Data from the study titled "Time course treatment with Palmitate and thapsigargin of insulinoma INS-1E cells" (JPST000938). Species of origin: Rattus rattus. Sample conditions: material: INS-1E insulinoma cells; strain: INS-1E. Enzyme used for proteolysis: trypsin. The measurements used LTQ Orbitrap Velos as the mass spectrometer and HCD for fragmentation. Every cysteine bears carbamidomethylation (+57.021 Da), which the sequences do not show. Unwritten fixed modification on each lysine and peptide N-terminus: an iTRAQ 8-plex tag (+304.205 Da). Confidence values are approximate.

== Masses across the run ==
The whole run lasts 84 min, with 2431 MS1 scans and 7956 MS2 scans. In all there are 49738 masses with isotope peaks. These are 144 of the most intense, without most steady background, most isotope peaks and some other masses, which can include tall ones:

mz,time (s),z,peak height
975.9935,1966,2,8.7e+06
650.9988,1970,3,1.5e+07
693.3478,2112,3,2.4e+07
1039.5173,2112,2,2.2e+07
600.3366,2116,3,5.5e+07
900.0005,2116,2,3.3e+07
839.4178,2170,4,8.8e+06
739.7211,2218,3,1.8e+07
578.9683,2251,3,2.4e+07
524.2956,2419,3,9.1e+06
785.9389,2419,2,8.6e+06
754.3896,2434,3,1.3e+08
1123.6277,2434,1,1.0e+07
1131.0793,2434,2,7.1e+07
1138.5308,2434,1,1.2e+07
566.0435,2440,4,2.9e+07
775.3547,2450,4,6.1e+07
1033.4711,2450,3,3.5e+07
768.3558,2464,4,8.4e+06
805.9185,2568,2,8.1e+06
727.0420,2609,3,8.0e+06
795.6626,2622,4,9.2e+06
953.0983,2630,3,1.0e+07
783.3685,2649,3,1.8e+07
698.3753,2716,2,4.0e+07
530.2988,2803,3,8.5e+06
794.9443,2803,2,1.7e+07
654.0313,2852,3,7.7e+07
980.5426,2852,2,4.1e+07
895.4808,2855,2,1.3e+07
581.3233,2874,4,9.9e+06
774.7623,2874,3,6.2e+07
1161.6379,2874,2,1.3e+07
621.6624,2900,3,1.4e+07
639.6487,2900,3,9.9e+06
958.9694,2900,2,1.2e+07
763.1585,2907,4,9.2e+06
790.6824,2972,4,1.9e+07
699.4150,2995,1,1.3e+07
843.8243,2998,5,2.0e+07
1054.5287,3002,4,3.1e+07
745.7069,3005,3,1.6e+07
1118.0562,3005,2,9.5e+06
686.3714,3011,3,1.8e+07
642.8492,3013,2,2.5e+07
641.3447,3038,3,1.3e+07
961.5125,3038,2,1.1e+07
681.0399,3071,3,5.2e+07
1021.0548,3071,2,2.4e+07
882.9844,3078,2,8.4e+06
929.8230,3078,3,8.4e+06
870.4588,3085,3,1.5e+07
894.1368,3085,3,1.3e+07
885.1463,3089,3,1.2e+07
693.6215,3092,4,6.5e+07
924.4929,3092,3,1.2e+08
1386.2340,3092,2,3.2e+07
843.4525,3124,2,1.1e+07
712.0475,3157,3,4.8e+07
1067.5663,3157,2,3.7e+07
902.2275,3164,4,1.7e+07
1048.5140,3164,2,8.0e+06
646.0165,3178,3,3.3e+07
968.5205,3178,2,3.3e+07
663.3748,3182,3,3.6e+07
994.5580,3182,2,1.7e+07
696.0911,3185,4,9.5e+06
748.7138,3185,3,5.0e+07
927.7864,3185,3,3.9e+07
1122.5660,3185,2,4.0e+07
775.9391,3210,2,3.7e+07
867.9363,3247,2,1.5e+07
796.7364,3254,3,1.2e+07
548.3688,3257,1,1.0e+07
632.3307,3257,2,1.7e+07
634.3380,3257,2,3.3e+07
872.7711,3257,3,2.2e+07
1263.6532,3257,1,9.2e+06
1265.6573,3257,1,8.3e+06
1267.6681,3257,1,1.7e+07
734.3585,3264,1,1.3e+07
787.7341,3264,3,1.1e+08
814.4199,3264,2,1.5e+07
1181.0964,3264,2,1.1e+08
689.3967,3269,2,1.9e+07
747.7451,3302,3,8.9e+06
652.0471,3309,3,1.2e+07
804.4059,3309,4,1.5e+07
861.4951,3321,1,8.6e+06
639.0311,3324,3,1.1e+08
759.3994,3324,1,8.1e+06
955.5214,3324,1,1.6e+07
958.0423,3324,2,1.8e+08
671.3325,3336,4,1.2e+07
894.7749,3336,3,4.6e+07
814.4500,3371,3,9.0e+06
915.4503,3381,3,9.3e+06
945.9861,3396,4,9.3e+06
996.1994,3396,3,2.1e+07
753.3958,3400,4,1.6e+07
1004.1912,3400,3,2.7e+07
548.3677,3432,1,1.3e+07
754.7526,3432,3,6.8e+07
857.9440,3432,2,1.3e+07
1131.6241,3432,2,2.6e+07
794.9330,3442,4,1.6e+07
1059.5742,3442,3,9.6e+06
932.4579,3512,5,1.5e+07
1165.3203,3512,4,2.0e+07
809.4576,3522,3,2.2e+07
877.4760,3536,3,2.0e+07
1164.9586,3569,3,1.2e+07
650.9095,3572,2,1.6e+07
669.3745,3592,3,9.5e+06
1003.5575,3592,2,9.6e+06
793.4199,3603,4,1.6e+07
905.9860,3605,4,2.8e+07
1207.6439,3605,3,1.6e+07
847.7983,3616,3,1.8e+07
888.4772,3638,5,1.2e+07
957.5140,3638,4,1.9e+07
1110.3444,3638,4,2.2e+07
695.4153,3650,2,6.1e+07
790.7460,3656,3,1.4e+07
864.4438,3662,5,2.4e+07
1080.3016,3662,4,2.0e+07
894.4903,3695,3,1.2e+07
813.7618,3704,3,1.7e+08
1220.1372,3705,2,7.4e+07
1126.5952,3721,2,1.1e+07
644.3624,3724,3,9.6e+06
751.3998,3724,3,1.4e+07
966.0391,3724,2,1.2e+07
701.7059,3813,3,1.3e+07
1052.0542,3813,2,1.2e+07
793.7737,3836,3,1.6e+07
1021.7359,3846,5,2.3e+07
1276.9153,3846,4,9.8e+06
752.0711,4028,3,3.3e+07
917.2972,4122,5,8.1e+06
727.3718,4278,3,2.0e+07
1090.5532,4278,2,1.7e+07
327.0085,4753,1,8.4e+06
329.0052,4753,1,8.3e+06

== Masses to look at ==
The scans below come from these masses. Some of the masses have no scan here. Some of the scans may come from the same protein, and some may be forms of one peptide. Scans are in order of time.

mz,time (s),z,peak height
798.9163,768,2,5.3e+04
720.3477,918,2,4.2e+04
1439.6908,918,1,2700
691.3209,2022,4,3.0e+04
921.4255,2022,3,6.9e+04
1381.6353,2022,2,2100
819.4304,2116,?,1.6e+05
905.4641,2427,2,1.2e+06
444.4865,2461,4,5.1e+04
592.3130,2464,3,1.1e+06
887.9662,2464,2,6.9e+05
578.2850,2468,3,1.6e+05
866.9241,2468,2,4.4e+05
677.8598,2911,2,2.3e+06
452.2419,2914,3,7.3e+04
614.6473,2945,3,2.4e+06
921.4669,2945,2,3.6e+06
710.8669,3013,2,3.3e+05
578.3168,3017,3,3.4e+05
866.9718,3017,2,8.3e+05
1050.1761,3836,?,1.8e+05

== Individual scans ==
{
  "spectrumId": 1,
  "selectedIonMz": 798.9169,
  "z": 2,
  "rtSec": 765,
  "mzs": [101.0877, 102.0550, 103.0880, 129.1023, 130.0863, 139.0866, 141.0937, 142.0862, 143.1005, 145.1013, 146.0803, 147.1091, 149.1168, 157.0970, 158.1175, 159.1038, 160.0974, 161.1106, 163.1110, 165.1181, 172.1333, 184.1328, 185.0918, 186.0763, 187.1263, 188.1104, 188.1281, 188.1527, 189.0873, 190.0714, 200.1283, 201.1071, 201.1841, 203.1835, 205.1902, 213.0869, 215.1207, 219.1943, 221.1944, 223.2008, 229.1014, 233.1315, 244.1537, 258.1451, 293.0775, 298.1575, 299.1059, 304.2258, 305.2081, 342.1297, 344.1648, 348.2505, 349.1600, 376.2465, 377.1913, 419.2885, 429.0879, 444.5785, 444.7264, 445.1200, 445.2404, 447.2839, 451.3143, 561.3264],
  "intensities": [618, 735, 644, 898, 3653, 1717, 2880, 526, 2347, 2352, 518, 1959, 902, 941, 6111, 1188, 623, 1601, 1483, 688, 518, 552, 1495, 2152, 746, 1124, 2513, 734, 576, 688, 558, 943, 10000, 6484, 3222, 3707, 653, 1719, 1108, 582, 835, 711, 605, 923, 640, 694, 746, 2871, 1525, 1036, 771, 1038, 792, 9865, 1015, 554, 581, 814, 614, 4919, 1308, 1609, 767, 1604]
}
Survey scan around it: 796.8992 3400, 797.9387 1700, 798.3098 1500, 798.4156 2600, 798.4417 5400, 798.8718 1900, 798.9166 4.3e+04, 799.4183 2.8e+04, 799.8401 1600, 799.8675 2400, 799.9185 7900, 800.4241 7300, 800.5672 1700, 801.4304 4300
Fragment assignments: 102.06 immonium E | 305.21 whole tag | 348.25 a1 | 376.25 b1 | 419.29 a2 | 445.24 y5-H2O++ | 447.28 b2 | 451.31 y1 | 561.33 b3
ID: AANEDPDEK [98%]
Protein: Cyclic AMP-dependent transcription factor ATF-2 (Atf2, Q00969, Rattus norvegicus)

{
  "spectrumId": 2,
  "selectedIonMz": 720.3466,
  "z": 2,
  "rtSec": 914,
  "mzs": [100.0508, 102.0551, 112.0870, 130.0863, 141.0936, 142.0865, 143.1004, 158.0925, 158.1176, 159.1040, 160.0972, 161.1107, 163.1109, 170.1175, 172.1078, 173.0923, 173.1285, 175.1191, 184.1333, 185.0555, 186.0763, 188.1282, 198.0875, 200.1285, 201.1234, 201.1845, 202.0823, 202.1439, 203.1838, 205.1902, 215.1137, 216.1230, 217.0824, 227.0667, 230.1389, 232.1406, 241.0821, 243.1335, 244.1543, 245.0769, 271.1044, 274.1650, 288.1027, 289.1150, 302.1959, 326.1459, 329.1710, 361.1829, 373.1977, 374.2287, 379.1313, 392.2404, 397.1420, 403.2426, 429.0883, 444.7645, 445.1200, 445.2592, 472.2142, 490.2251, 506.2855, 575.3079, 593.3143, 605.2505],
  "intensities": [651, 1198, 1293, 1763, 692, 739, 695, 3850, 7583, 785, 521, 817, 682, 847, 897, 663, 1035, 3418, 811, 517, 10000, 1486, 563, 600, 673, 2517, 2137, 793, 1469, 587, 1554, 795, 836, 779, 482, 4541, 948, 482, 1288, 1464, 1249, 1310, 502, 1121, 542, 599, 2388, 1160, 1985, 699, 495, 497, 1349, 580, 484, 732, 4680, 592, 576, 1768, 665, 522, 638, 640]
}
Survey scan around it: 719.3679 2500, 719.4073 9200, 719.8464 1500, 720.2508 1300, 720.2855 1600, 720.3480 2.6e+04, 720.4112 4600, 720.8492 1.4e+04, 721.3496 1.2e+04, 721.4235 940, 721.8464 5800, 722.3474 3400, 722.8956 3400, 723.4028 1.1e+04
Fragment assignments: 102.06 immonium E | 112.09 immonium R-NH3 | 158.09 y1-NH3 | 175.12 y1 | 215.11 y2-NH3 | 232.14 y2 | 361.18 y3 | 392.24 b1 | 472.21 y4-H2O | 490.23 y4 | 506.29 b2 | 575.31 b3-H2O | 593.31 b3 | 605.25 y5
ID: SNSLEDEEGR [99%]
Protein: Trafficking protein particle complex subunit 8 (Trappc8, F1M9W9, Rattus norvegicus)

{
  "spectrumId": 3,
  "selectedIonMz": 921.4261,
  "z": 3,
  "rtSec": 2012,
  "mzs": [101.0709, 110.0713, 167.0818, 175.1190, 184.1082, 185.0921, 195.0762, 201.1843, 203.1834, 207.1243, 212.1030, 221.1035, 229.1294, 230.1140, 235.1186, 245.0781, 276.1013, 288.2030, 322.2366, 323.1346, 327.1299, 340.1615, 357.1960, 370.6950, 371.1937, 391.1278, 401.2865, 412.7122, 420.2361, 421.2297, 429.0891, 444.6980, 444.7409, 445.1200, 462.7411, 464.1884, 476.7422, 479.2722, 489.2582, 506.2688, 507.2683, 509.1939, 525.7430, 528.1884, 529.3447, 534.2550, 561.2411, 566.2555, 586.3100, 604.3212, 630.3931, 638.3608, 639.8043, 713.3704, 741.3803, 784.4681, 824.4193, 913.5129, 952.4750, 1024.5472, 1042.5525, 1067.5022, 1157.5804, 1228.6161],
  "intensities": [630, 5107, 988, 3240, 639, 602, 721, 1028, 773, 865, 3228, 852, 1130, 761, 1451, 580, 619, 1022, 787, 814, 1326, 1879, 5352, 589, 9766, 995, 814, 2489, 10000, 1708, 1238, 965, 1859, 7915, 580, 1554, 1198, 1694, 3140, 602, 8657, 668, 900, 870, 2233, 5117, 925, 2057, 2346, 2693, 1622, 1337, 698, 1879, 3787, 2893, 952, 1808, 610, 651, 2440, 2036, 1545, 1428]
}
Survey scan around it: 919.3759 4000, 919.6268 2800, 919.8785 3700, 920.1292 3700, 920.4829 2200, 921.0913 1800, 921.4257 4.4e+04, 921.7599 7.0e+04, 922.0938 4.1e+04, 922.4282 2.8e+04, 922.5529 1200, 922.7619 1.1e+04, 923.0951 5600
Fragment assignments: 101.07 immonium Q | 110.07 immonium H | 167.08 int. SP-H2O | 175.12 y1 | 184.11 int. PN-CO | 185.09 int. SP | 207.12 int. PH-CO | 212.10 int. PN | 230.11 int. TQ | 235.12 int. PH | 245.08 int. DE | 276.10 int. M[+15.9949]Q | 288.20 y2 | 327.13 int. DPN | 340.16 int. PNQ | 371.19 b4++ | 391.13 int. M[+15.9949]QD | 401.29 y3 | 420.24 b1 | 479.27 a2 | 489.26 y8++ | 507.27 b2 | 528.19 int. HM[+15.9949]QD | 529.34 y4 | 566.26 b7++ | 586.31 b3-H2O | 604.32 b3 | 630.39 y5 | 741.38 b4 | 784.47 y7-CH4SO | 824.42 b5-CH4SO | 913.51 y8-CH4SO | 952.48 b6-CH4SO | 1042.55 y9-CH4SO | 1067.50 b7-CH4SO | 1157.58 y10-CH4SO | 1228.62 y11-CH4SO
ID: DSPHM[+15.9949]QDPNQADEEAM[+15.9949]TQIIR [99%]
Protein: Nuclear transcription factor Y subunit alpha (Nfya, P18576, Rattus norvegicus)

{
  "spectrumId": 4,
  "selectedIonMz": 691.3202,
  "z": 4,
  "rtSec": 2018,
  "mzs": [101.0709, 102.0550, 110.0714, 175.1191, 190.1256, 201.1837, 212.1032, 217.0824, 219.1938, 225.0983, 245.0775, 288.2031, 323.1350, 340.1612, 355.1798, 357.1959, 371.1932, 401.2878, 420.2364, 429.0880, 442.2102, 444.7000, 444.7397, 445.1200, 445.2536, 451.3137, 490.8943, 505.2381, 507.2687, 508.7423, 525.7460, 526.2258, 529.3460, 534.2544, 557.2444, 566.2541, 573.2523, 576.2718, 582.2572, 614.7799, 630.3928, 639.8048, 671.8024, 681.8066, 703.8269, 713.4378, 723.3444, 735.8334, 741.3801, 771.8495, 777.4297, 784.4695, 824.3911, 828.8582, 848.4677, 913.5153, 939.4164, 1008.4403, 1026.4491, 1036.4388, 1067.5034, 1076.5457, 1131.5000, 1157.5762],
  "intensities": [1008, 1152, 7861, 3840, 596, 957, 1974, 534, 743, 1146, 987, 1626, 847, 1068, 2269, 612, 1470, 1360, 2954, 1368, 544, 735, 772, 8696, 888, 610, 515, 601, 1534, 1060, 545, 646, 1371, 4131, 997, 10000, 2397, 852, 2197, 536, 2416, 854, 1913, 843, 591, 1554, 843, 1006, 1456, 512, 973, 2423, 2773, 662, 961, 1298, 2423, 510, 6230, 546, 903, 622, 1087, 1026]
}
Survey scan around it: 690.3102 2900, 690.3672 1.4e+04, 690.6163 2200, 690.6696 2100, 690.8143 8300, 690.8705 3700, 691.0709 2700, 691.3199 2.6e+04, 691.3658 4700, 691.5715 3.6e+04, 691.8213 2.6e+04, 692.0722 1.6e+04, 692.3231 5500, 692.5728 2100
The same neutral mass as scan 3, in a different charge state and at about the same time. Shared peaks include that scan's b4, b4++, b7++, y1, y2, y3, y4 and y5.
Fragment assignments: 101.07 immonium Q | 102.06 immonium E | 110.07 immonium H | 175.12 y1 | 212.10 int. PN | 217.08 int. DE-CO | 245.08 int. DE | 288.20 y2 | 340.16 int. PNQ | 371.19 b4++ | 401.29 y3 | 420.24 b1 | 507.27 b2 | 508.74 b6++ | 526.23 int. PNQAD | 529.35 y4 | 557.24 b7-H2O++ | 566.25 b7++ | 614.78 b8++ | 630.39 y5 | 671.80 b9++ | 713.44 y6-CH4SO | 735.83 b10++ | 741.38 b4 | 777.43 y6 | 784.47 y7-CH4SO | 828.86 b12++ | 848.47 y7 | 913.52 y8-CH4SO | 1067.50 b7-CH4SO | 1131.50 b7 | 1157.58 y10-CH4SO
ID: DSPHM[+15.9949]QDPNQADEEAM[+15.9949]TQIIR [99%]
Protein: Nuclear transcription factor Y subunit alpha (Nfya, P18576, Rattus norvegicus)

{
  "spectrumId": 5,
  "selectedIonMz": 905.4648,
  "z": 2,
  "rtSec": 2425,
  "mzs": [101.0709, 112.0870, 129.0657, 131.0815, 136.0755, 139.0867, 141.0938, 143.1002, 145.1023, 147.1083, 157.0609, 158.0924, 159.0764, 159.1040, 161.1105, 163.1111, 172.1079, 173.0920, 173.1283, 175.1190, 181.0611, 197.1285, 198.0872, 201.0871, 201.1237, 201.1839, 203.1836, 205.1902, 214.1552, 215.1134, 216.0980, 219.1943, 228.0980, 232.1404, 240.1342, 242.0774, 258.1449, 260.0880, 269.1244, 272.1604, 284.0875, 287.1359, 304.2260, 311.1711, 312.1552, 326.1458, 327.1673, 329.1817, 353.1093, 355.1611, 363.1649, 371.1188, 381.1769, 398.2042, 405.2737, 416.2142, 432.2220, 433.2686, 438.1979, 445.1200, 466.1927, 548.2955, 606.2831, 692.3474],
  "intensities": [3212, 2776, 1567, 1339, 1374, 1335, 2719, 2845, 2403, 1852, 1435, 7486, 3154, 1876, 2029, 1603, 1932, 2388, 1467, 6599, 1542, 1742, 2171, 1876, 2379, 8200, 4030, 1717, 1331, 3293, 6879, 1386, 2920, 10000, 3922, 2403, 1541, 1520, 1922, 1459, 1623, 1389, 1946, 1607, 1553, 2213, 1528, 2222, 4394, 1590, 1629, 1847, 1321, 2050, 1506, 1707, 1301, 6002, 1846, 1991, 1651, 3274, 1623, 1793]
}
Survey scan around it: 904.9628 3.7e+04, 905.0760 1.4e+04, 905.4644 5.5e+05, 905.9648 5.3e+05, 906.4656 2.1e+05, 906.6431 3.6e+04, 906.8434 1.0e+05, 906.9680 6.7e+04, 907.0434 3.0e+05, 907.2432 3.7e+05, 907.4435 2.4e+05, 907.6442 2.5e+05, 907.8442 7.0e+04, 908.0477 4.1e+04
Fragment assignments: 101.07 immonium Q | 112.09 immonium R-NH3 | 158.09 y1-NH3 | 175.12 y1 | 215.11 y2-NH3 | 232.14 y2 | 240.13 int. GSL-H2O | 242.08 int. N[+0.9840]GS-H2O | 258.14 int. GSL | 260.09 int. N[+0.9840]GS | 269.12 int. ASQ-H2O | 272.16 int. SLA | 287.14 int. ASQ | 311.17 int. SQI-H2O | 329.18 int. SQI | 405.27 a1 | 416.21 int. SQIS | 432.22 y4 | 433.27 b1 | 548.30 b2 | 606.28 y6 | 692.35 b4
ID: QN[+0.9840]GSLASQISSAEGR [65%]
Protein: RING-type E3 ubiquitin transferase (Pja1, A0A8I6AEG5, Rattus norvegicus), if the peptide is right

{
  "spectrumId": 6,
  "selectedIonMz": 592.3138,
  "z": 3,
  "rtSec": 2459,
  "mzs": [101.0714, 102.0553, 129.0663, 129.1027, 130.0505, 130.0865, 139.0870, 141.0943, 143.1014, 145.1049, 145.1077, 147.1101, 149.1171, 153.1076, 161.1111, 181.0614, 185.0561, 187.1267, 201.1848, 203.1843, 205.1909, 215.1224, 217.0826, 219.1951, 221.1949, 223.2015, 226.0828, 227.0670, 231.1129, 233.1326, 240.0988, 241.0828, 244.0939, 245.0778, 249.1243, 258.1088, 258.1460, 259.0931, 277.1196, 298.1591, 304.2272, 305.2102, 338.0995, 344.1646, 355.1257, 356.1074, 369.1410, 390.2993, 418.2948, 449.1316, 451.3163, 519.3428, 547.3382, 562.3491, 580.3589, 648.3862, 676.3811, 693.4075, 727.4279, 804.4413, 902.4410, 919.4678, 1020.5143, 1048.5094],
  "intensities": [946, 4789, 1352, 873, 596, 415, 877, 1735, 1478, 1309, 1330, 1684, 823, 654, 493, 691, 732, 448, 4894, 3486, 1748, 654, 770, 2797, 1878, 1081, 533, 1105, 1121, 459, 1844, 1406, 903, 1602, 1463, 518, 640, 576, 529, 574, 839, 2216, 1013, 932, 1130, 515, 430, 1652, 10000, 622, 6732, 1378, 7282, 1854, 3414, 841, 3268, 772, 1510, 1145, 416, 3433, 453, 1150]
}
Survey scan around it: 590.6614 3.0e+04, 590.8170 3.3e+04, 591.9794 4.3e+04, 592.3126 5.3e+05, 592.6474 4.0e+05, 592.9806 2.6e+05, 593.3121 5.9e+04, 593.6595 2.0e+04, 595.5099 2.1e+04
Fragment assignments: 101.07 immonium Q | 102.06 immonium E | 217.08 int. DE-CO | 227.07 int. DE-H2O | 240.10 int. EQ-H2O | 241.08 int. EE-H2O | 244.09 int. QD | 245.08 int. DE | 249.12 int. EF-CO | 258.11 int. EQ | 259.09 int. EE | 277.12 int. EF | 305.21 whole tag | 390.30 a1 | 418.29 b1 | 451.32 y1 | 519.34 a2 | 547.34 b2 | 562.35 y2-H2O | 580.36 y2 | 648.39 a3 | 676.38 b3 | 727.43 y3 | 804.44 b4 | 902.44 b5-NH3 | 919.47 b5 | 1020.51 a6 | 1048.51 b6
ID: LEEQDEFEK [99%]
Protein: Phosphatidylinositol-3-phosphatase SAC1 (Sacm1l, Q9ES21, Rattus norvegicus)

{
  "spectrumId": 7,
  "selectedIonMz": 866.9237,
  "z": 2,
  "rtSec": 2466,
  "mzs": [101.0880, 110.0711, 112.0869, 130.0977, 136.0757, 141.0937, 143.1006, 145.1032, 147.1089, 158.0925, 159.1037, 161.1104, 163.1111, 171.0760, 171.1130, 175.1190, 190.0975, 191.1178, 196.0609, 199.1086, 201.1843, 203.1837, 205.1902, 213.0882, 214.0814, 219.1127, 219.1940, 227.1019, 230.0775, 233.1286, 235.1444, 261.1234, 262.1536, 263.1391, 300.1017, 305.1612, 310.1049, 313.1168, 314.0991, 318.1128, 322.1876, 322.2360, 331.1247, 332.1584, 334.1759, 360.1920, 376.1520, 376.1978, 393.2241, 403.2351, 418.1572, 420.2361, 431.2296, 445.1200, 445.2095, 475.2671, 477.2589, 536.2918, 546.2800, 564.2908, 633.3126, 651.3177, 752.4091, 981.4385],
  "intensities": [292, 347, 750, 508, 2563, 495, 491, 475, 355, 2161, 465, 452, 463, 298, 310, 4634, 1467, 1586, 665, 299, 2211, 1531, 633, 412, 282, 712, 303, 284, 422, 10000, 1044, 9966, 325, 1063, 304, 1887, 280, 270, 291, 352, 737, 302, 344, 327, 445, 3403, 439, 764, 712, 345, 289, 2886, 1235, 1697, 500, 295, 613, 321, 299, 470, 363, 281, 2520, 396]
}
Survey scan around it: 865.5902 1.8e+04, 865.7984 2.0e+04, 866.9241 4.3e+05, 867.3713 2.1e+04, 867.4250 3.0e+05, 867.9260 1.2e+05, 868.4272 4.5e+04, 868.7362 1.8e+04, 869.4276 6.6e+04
Fragment assignments: 112.09 immonium R-NH3 | 136.08 immonium Y | 158.09 y1-NH3 | 175.12 y1 | 305.16 y2-NH3 | 313.12 int. TND-H2O | 322.19 y2 | 331.12 int. TND | 334.18 int. YVA | 360.19 int. PYV | 376.15 int. DPY | 376.20 y3-NH3 | 393.22 y3 | 418.16 int. STND | 420.24 b1 | 431.23 int. PYVA | 475.27 y4-NH3 | 477.26 b2 | 536.29 a3 | 546.28 b3-H2O | 564.29 b3 | 633.31 b4-H2O | 651.32 b4 | 752.41 y6 | 981.44 b7
ID: DGSSTNDPYVAFR [99%]
Protein: Enhancer of polycomb homolog (Epc1, A0A8I6GEL3, Rattus norvegicus)

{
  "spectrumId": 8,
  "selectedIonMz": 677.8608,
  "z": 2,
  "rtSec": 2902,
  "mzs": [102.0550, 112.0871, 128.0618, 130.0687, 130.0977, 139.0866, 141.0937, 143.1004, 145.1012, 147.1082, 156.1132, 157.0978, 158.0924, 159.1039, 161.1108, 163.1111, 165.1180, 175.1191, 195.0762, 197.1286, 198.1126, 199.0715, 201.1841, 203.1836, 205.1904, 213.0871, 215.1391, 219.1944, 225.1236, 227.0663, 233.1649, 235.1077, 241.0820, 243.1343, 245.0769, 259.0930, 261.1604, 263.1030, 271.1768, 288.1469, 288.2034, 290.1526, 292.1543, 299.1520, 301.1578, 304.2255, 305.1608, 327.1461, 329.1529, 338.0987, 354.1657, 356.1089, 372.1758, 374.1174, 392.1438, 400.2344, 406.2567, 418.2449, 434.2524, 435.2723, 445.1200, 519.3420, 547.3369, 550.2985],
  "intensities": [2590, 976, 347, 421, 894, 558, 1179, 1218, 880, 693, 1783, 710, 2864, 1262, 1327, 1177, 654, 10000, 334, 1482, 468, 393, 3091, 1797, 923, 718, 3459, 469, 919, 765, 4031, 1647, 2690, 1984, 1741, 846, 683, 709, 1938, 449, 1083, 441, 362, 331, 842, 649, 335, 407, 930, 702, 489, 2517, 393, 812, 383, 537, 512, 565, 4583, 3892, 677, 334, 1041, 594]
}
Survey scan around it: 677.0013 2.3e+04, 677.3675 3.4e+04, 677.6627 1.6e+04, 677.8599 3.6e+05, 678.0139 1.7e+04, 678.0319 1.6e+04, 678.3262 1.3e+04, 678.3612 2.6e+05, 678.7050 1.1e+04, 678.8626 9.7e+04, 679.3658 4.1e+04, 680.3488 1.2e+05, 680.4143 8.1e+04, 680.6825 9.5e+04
Fragment assignments: 102.06 immonium E | 112.09 immonium R-NH3 | 158.09 y1-NH3 | 175.12 y1 | 271.18 y2-NH3 | 288.20 y2 | 354.17 int. LEE-H2O | 356.11 int. EED-H2O | 372.18 int. LEE | 374.12 int. EED | 392.14 int. EDF | 406.26 a1 | 418.24 y3-NH3 | 434.25 b1 | 435.27 y3 | 519.34 a2 | 547.34 b2 | 550.30 y4
ID: ELEEDFIR [99%]
Protein: Coactosin-like protein (Cotl1, B0BNA5, Rattus norvegicus)

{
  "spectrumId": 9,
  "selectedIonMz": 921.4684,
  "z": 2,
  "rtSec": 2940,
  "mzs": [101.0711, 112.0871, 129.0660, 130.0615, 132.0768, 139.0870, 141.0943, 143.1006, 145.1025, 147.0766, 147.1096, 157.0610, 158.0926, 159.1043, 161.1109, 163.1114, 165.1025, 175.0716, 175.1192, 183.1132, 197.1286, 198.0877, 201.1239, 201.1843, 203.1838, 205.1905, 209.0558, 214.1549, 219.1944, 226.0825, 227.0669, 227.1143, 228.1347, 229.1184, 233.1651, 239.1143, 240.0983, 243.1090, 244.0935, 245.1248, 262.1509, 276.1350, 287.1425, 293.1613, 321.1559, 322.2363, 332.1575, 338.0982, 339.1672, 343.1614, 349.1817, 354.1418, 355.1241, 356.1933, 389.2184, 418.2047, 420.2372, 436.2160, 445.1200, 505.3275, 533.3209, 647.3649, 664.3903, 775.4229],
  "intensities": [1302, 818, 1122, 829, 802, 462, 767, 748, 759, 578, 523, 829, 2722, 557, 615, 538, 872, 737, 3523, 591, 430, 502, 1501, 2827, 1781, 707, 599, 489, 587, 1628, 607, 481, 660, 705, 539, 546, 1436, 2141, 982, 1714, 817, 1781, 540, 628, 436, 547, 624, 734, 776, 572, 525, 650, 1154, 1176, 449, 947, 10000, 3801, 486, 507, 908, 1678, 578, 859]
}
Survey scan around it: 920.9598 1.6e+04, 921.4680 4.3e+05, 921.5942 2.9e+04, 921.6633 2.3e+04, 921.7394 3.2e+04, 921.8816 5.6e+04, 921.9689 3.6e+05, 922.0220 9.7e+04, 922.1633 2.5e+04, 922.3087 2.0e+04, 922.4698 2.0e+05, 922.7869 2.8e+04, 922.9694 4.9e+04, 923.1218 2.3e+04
Fragment assignments: 101.07 immonium Q | 112.09 immonium R-NH3 | 158.09 y1-NH3 | 175.12 y1 | 245.12 y2-NH3 | 262.15 y2 | 332.16 y3-NH3 | 349.18 y3 | 356.19 int. LNQ | 389.22 int. QLF | 418.20 y4-H2O | 420.24 b1 | 436.22 y4 | 505.33 a2 | 533.32 b2 | 647.36 b3 | 775.42 b4
ID: DLNQLFQQDSSSR [99%]
Protein: ELKS/Rab6-interacting/CAST family member 1 (Erc1, Q811U3, Rattus norvegicus)

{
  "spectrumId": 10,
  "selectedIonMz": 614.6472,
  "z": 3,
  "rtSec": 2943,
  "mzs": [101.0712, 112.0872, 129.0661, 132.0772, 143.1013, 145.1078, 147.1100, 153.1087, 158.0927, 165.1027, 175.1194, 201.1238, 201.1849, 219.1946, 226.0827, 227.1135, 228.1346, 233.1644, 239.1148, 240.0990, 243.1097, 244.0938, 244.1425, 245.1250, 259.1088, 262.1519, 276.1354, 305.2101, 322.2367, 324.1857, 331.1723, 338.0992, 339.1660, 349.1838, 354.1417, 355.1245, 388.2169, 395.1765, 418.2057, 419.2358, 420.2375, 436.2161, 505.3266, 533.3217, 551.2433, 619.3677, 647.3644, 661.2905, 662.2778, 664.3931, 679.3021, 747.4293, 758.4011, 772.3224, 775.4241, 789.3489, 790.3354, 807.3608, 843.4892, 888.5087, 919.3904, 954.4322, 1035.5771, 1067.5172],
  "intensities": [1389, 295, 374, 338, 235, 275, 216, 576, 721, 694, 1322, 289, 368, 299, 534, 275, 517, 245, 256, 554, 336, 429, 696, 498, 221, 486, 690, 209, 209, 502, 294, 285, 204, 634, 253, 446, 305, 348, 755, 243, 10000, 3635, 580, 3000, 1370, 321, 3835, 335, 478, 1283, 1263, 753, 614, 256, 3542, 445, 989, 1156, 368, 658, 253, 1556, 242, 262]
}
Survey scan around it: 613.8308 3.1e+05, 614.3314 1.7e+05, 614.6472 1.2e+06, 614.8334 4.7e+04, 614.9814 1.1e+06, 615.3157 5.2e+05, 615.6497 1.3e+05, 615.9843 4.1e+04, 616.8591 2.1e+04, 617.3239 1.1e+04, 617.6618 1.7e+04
The same neutral mass as scan 9, at another charge and at about the same time. Recurring here: that scan's b1, b2, b3, b4, y1, y2, y3 and y4.
Fragment assignments: 101.07 immonium Q | 112.09 immonium R-NH3 | 158.09 y1-NH3 | 175.12 y1 | 228.13 int. LN | 243.11 int. NQ | 244.09 int. QD | 244.14 y2-H2O | 245.13 y2-NH3 | 262.15 y2 | 276.14 int. FQ | 305.21 whole tag | 331.17 y3-H2O | 349.18 y3 | 395.18 y7-H2O++ | 418.21 y4-H2O | 420.24 b1 | 436.22 y4 | 505.33 a2 | 533.32 b2 | 551.24 y5 | 619.37 a3 | 647.36 b3 | 661.29 y6-H2O | 662.28 y6-NH3 | 679.30 y6 | 747.43 a4 | 758.40 b4-NH3 | 775.42 b4 | 789.35 y7-H2O | 790.34 y7-NH3 | 807.36 y7 | 888.51 b5 | 954.43 y8 | 1035.58 b6 | 1067.52 y9
ID: DLNQLFQQDSSSR [99%]
Protein: ELKS/Rab6-interacting/CAST family member 1 (Erc1, Q811U3, Rattus norvegicus)

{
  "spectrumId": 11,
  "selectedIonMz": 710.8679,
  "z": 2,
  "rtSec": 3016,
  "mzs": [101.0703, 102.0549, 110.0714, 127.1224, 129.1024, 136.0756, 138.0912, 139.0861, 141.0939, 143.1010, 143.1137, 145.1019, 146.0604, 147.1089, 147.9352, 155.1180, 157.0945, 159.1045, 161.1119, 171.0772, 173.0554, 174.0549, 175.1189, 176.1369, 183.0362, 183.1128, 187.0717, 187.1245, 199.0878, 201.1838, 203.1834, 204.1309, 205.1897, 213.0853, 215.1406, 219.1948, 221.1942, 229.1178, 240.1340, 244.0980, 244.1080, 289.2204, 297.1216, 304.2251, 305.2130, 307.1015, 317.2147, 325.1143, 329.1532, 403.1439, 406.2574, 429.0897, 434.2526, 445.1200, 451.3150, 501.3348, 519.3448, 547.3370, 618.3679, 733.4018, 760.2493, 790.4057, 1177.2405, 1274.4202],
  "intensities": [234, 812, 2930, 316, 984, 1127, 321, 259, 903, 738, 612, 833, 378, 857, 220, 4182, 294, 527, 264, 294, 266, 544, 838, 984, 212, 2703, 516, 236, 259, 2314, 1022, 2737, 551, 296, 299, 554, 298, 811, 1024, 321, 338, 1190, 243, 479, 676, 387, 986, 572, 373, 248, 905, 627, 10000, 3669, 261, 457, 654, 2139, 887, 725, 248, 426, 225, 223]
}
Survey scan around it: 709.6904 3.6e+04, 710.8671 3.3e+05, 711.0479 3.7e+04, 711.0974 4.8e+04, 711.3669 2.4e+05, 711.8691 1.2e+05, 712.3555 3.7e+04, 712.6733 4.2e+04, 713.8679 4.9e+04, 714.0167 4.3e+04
Fragment assignments: none
ID: no confident match

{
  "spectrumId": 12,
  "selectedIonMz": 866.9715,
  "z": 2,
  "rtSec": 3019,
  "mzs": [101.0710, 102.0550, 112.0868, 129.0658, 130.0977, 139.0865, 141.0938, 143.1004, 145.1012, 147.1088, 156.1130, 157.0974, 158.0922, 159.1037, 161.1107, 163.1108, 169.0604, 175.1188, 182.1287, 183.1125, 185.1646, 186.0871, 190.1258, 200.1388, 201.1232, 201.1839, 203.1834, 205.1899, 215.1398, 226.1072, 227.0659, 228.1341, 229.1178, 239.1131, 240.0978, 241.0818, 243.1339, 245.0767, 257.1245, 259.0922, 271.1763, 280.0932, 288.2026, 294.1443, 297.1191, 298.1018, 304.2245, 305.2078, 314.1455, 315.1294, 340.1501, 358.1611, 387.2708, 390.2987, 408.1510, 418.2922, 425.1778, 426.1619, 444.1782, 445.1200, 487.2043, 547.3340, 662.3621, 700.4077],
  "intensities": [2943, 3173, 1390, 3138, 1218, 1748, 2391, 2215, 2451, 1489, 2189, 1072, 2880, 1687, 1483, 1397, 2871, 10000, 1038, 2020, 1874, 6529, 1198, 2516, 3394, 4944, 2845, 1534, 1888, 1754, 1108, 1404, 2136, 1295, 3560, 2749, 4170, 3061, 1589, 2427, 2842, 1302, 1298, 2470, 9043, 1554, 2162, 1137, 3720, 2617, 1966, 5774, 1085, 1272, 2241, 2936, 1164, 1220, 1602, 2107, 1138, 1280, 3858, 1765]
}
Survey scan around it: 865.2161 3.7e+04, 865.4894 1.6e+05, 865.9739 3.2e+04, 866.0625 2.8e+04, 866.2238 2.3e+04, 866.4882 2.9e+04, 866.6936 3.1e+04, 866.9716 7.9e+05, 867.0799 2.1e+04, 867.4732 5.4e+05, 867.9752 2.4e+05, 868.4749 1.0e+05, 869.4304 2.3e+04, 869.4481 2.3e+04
Fragment assignments: 101.07 immonium Q | 102.06 immonium E | 112.09 immonium R-NH3 | 158.09 y1-NH3 | 175.12 y1 | 271.18 y2-NH3 | 288.20 y2 | 305.21 whole tag | 387.27 y3 | 390.30 a1 | 418.29 b1 | 547.33 b2 | 662.36 b3 | 700.41 y6
ID: IEDLEEGQQVIR [99%]
Protein: Cytoskeleton-associated protein 5 (Ckap5, A0A8I6ALB1, Rattus norvegicus)

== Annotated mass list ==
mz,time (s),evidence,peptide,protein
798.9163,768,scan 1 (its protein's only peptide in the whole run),AANEDPDEK,Atf2 (rests on one peptide)
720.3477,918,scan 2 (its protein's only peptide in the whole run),SNSLEDEEGR,Trappc8 (rests on one peptide)
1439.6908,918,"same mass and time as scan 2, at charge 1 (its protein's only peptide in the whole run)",SNSLEDEEGR,Trappc8 (rests on one peptide)
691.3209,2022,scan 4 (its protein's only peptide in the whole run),DSPHM[+15.9949]QDPNQADEEAM[+15.9949]TQIIR,Nfya (rests on one peptide)
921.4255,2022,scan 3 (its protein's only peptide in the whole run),DSPHM[+15.9949]QDPNQADEEAM[+15.9949]TQIIR,Nfya (rests on one peptide)
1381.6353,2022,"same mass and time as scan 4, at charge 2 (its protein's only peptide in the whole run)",DSPHM[+15.9949]QDPNQADEEAM[+15.9949]TQIIR,Nfya (rests on one peptide)
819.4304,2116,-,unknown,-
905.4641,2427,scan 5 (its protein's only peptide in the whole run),QN[+0.9840]GSLASQISSAEGR (uncertain),"Pja1, if the peptide is right (rests on one peptide)"
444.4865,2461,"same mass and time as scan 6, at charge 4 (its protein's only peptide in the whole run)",LEEQDEFEK,Sacm1l (rests on one peptide)
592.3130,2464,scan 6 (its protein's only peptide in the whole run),LEEQDEFEK,Sacm1l (rests on one peptide)
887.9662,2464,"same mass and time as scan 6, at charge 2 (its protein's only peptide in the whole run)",LEEQDEFEK,Sacm1l (rests on one peptide)
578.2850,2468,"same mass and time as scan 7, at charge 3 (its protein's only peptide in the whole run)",DGSSTNDPYVAFR,Epc1 (rests on one peptide)
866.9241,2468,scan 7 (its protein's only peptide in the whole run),DGSSTNDPYVAFR,Epc1 (rests on one peptide)
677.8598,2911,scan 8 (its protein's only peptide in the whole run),ELEEDFIR,Cotl1 (rests on one peptide)
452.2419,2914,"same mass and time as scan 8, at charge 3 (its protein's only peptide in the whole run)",ELEEDFIR,Cotl1 (rests on one peptide)
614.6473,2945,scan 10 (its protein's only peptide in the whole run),DLNQLFQQDSSSR,Erc1 (rests on one peptide)
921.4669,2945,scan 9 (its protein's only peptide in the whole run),DLNQLFQQDSSSR,Erc1 (rests on one peptide)
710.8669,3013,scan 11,unknown,-
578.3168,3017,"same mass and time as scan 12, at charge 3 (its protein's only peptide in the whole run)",IEDLEEGQQVIR,Ckap5 (rests on one peptide)
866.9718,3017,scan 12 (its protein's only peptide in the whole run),IEDLEEGQQVIR,Ckap5 (rests on one peptide)
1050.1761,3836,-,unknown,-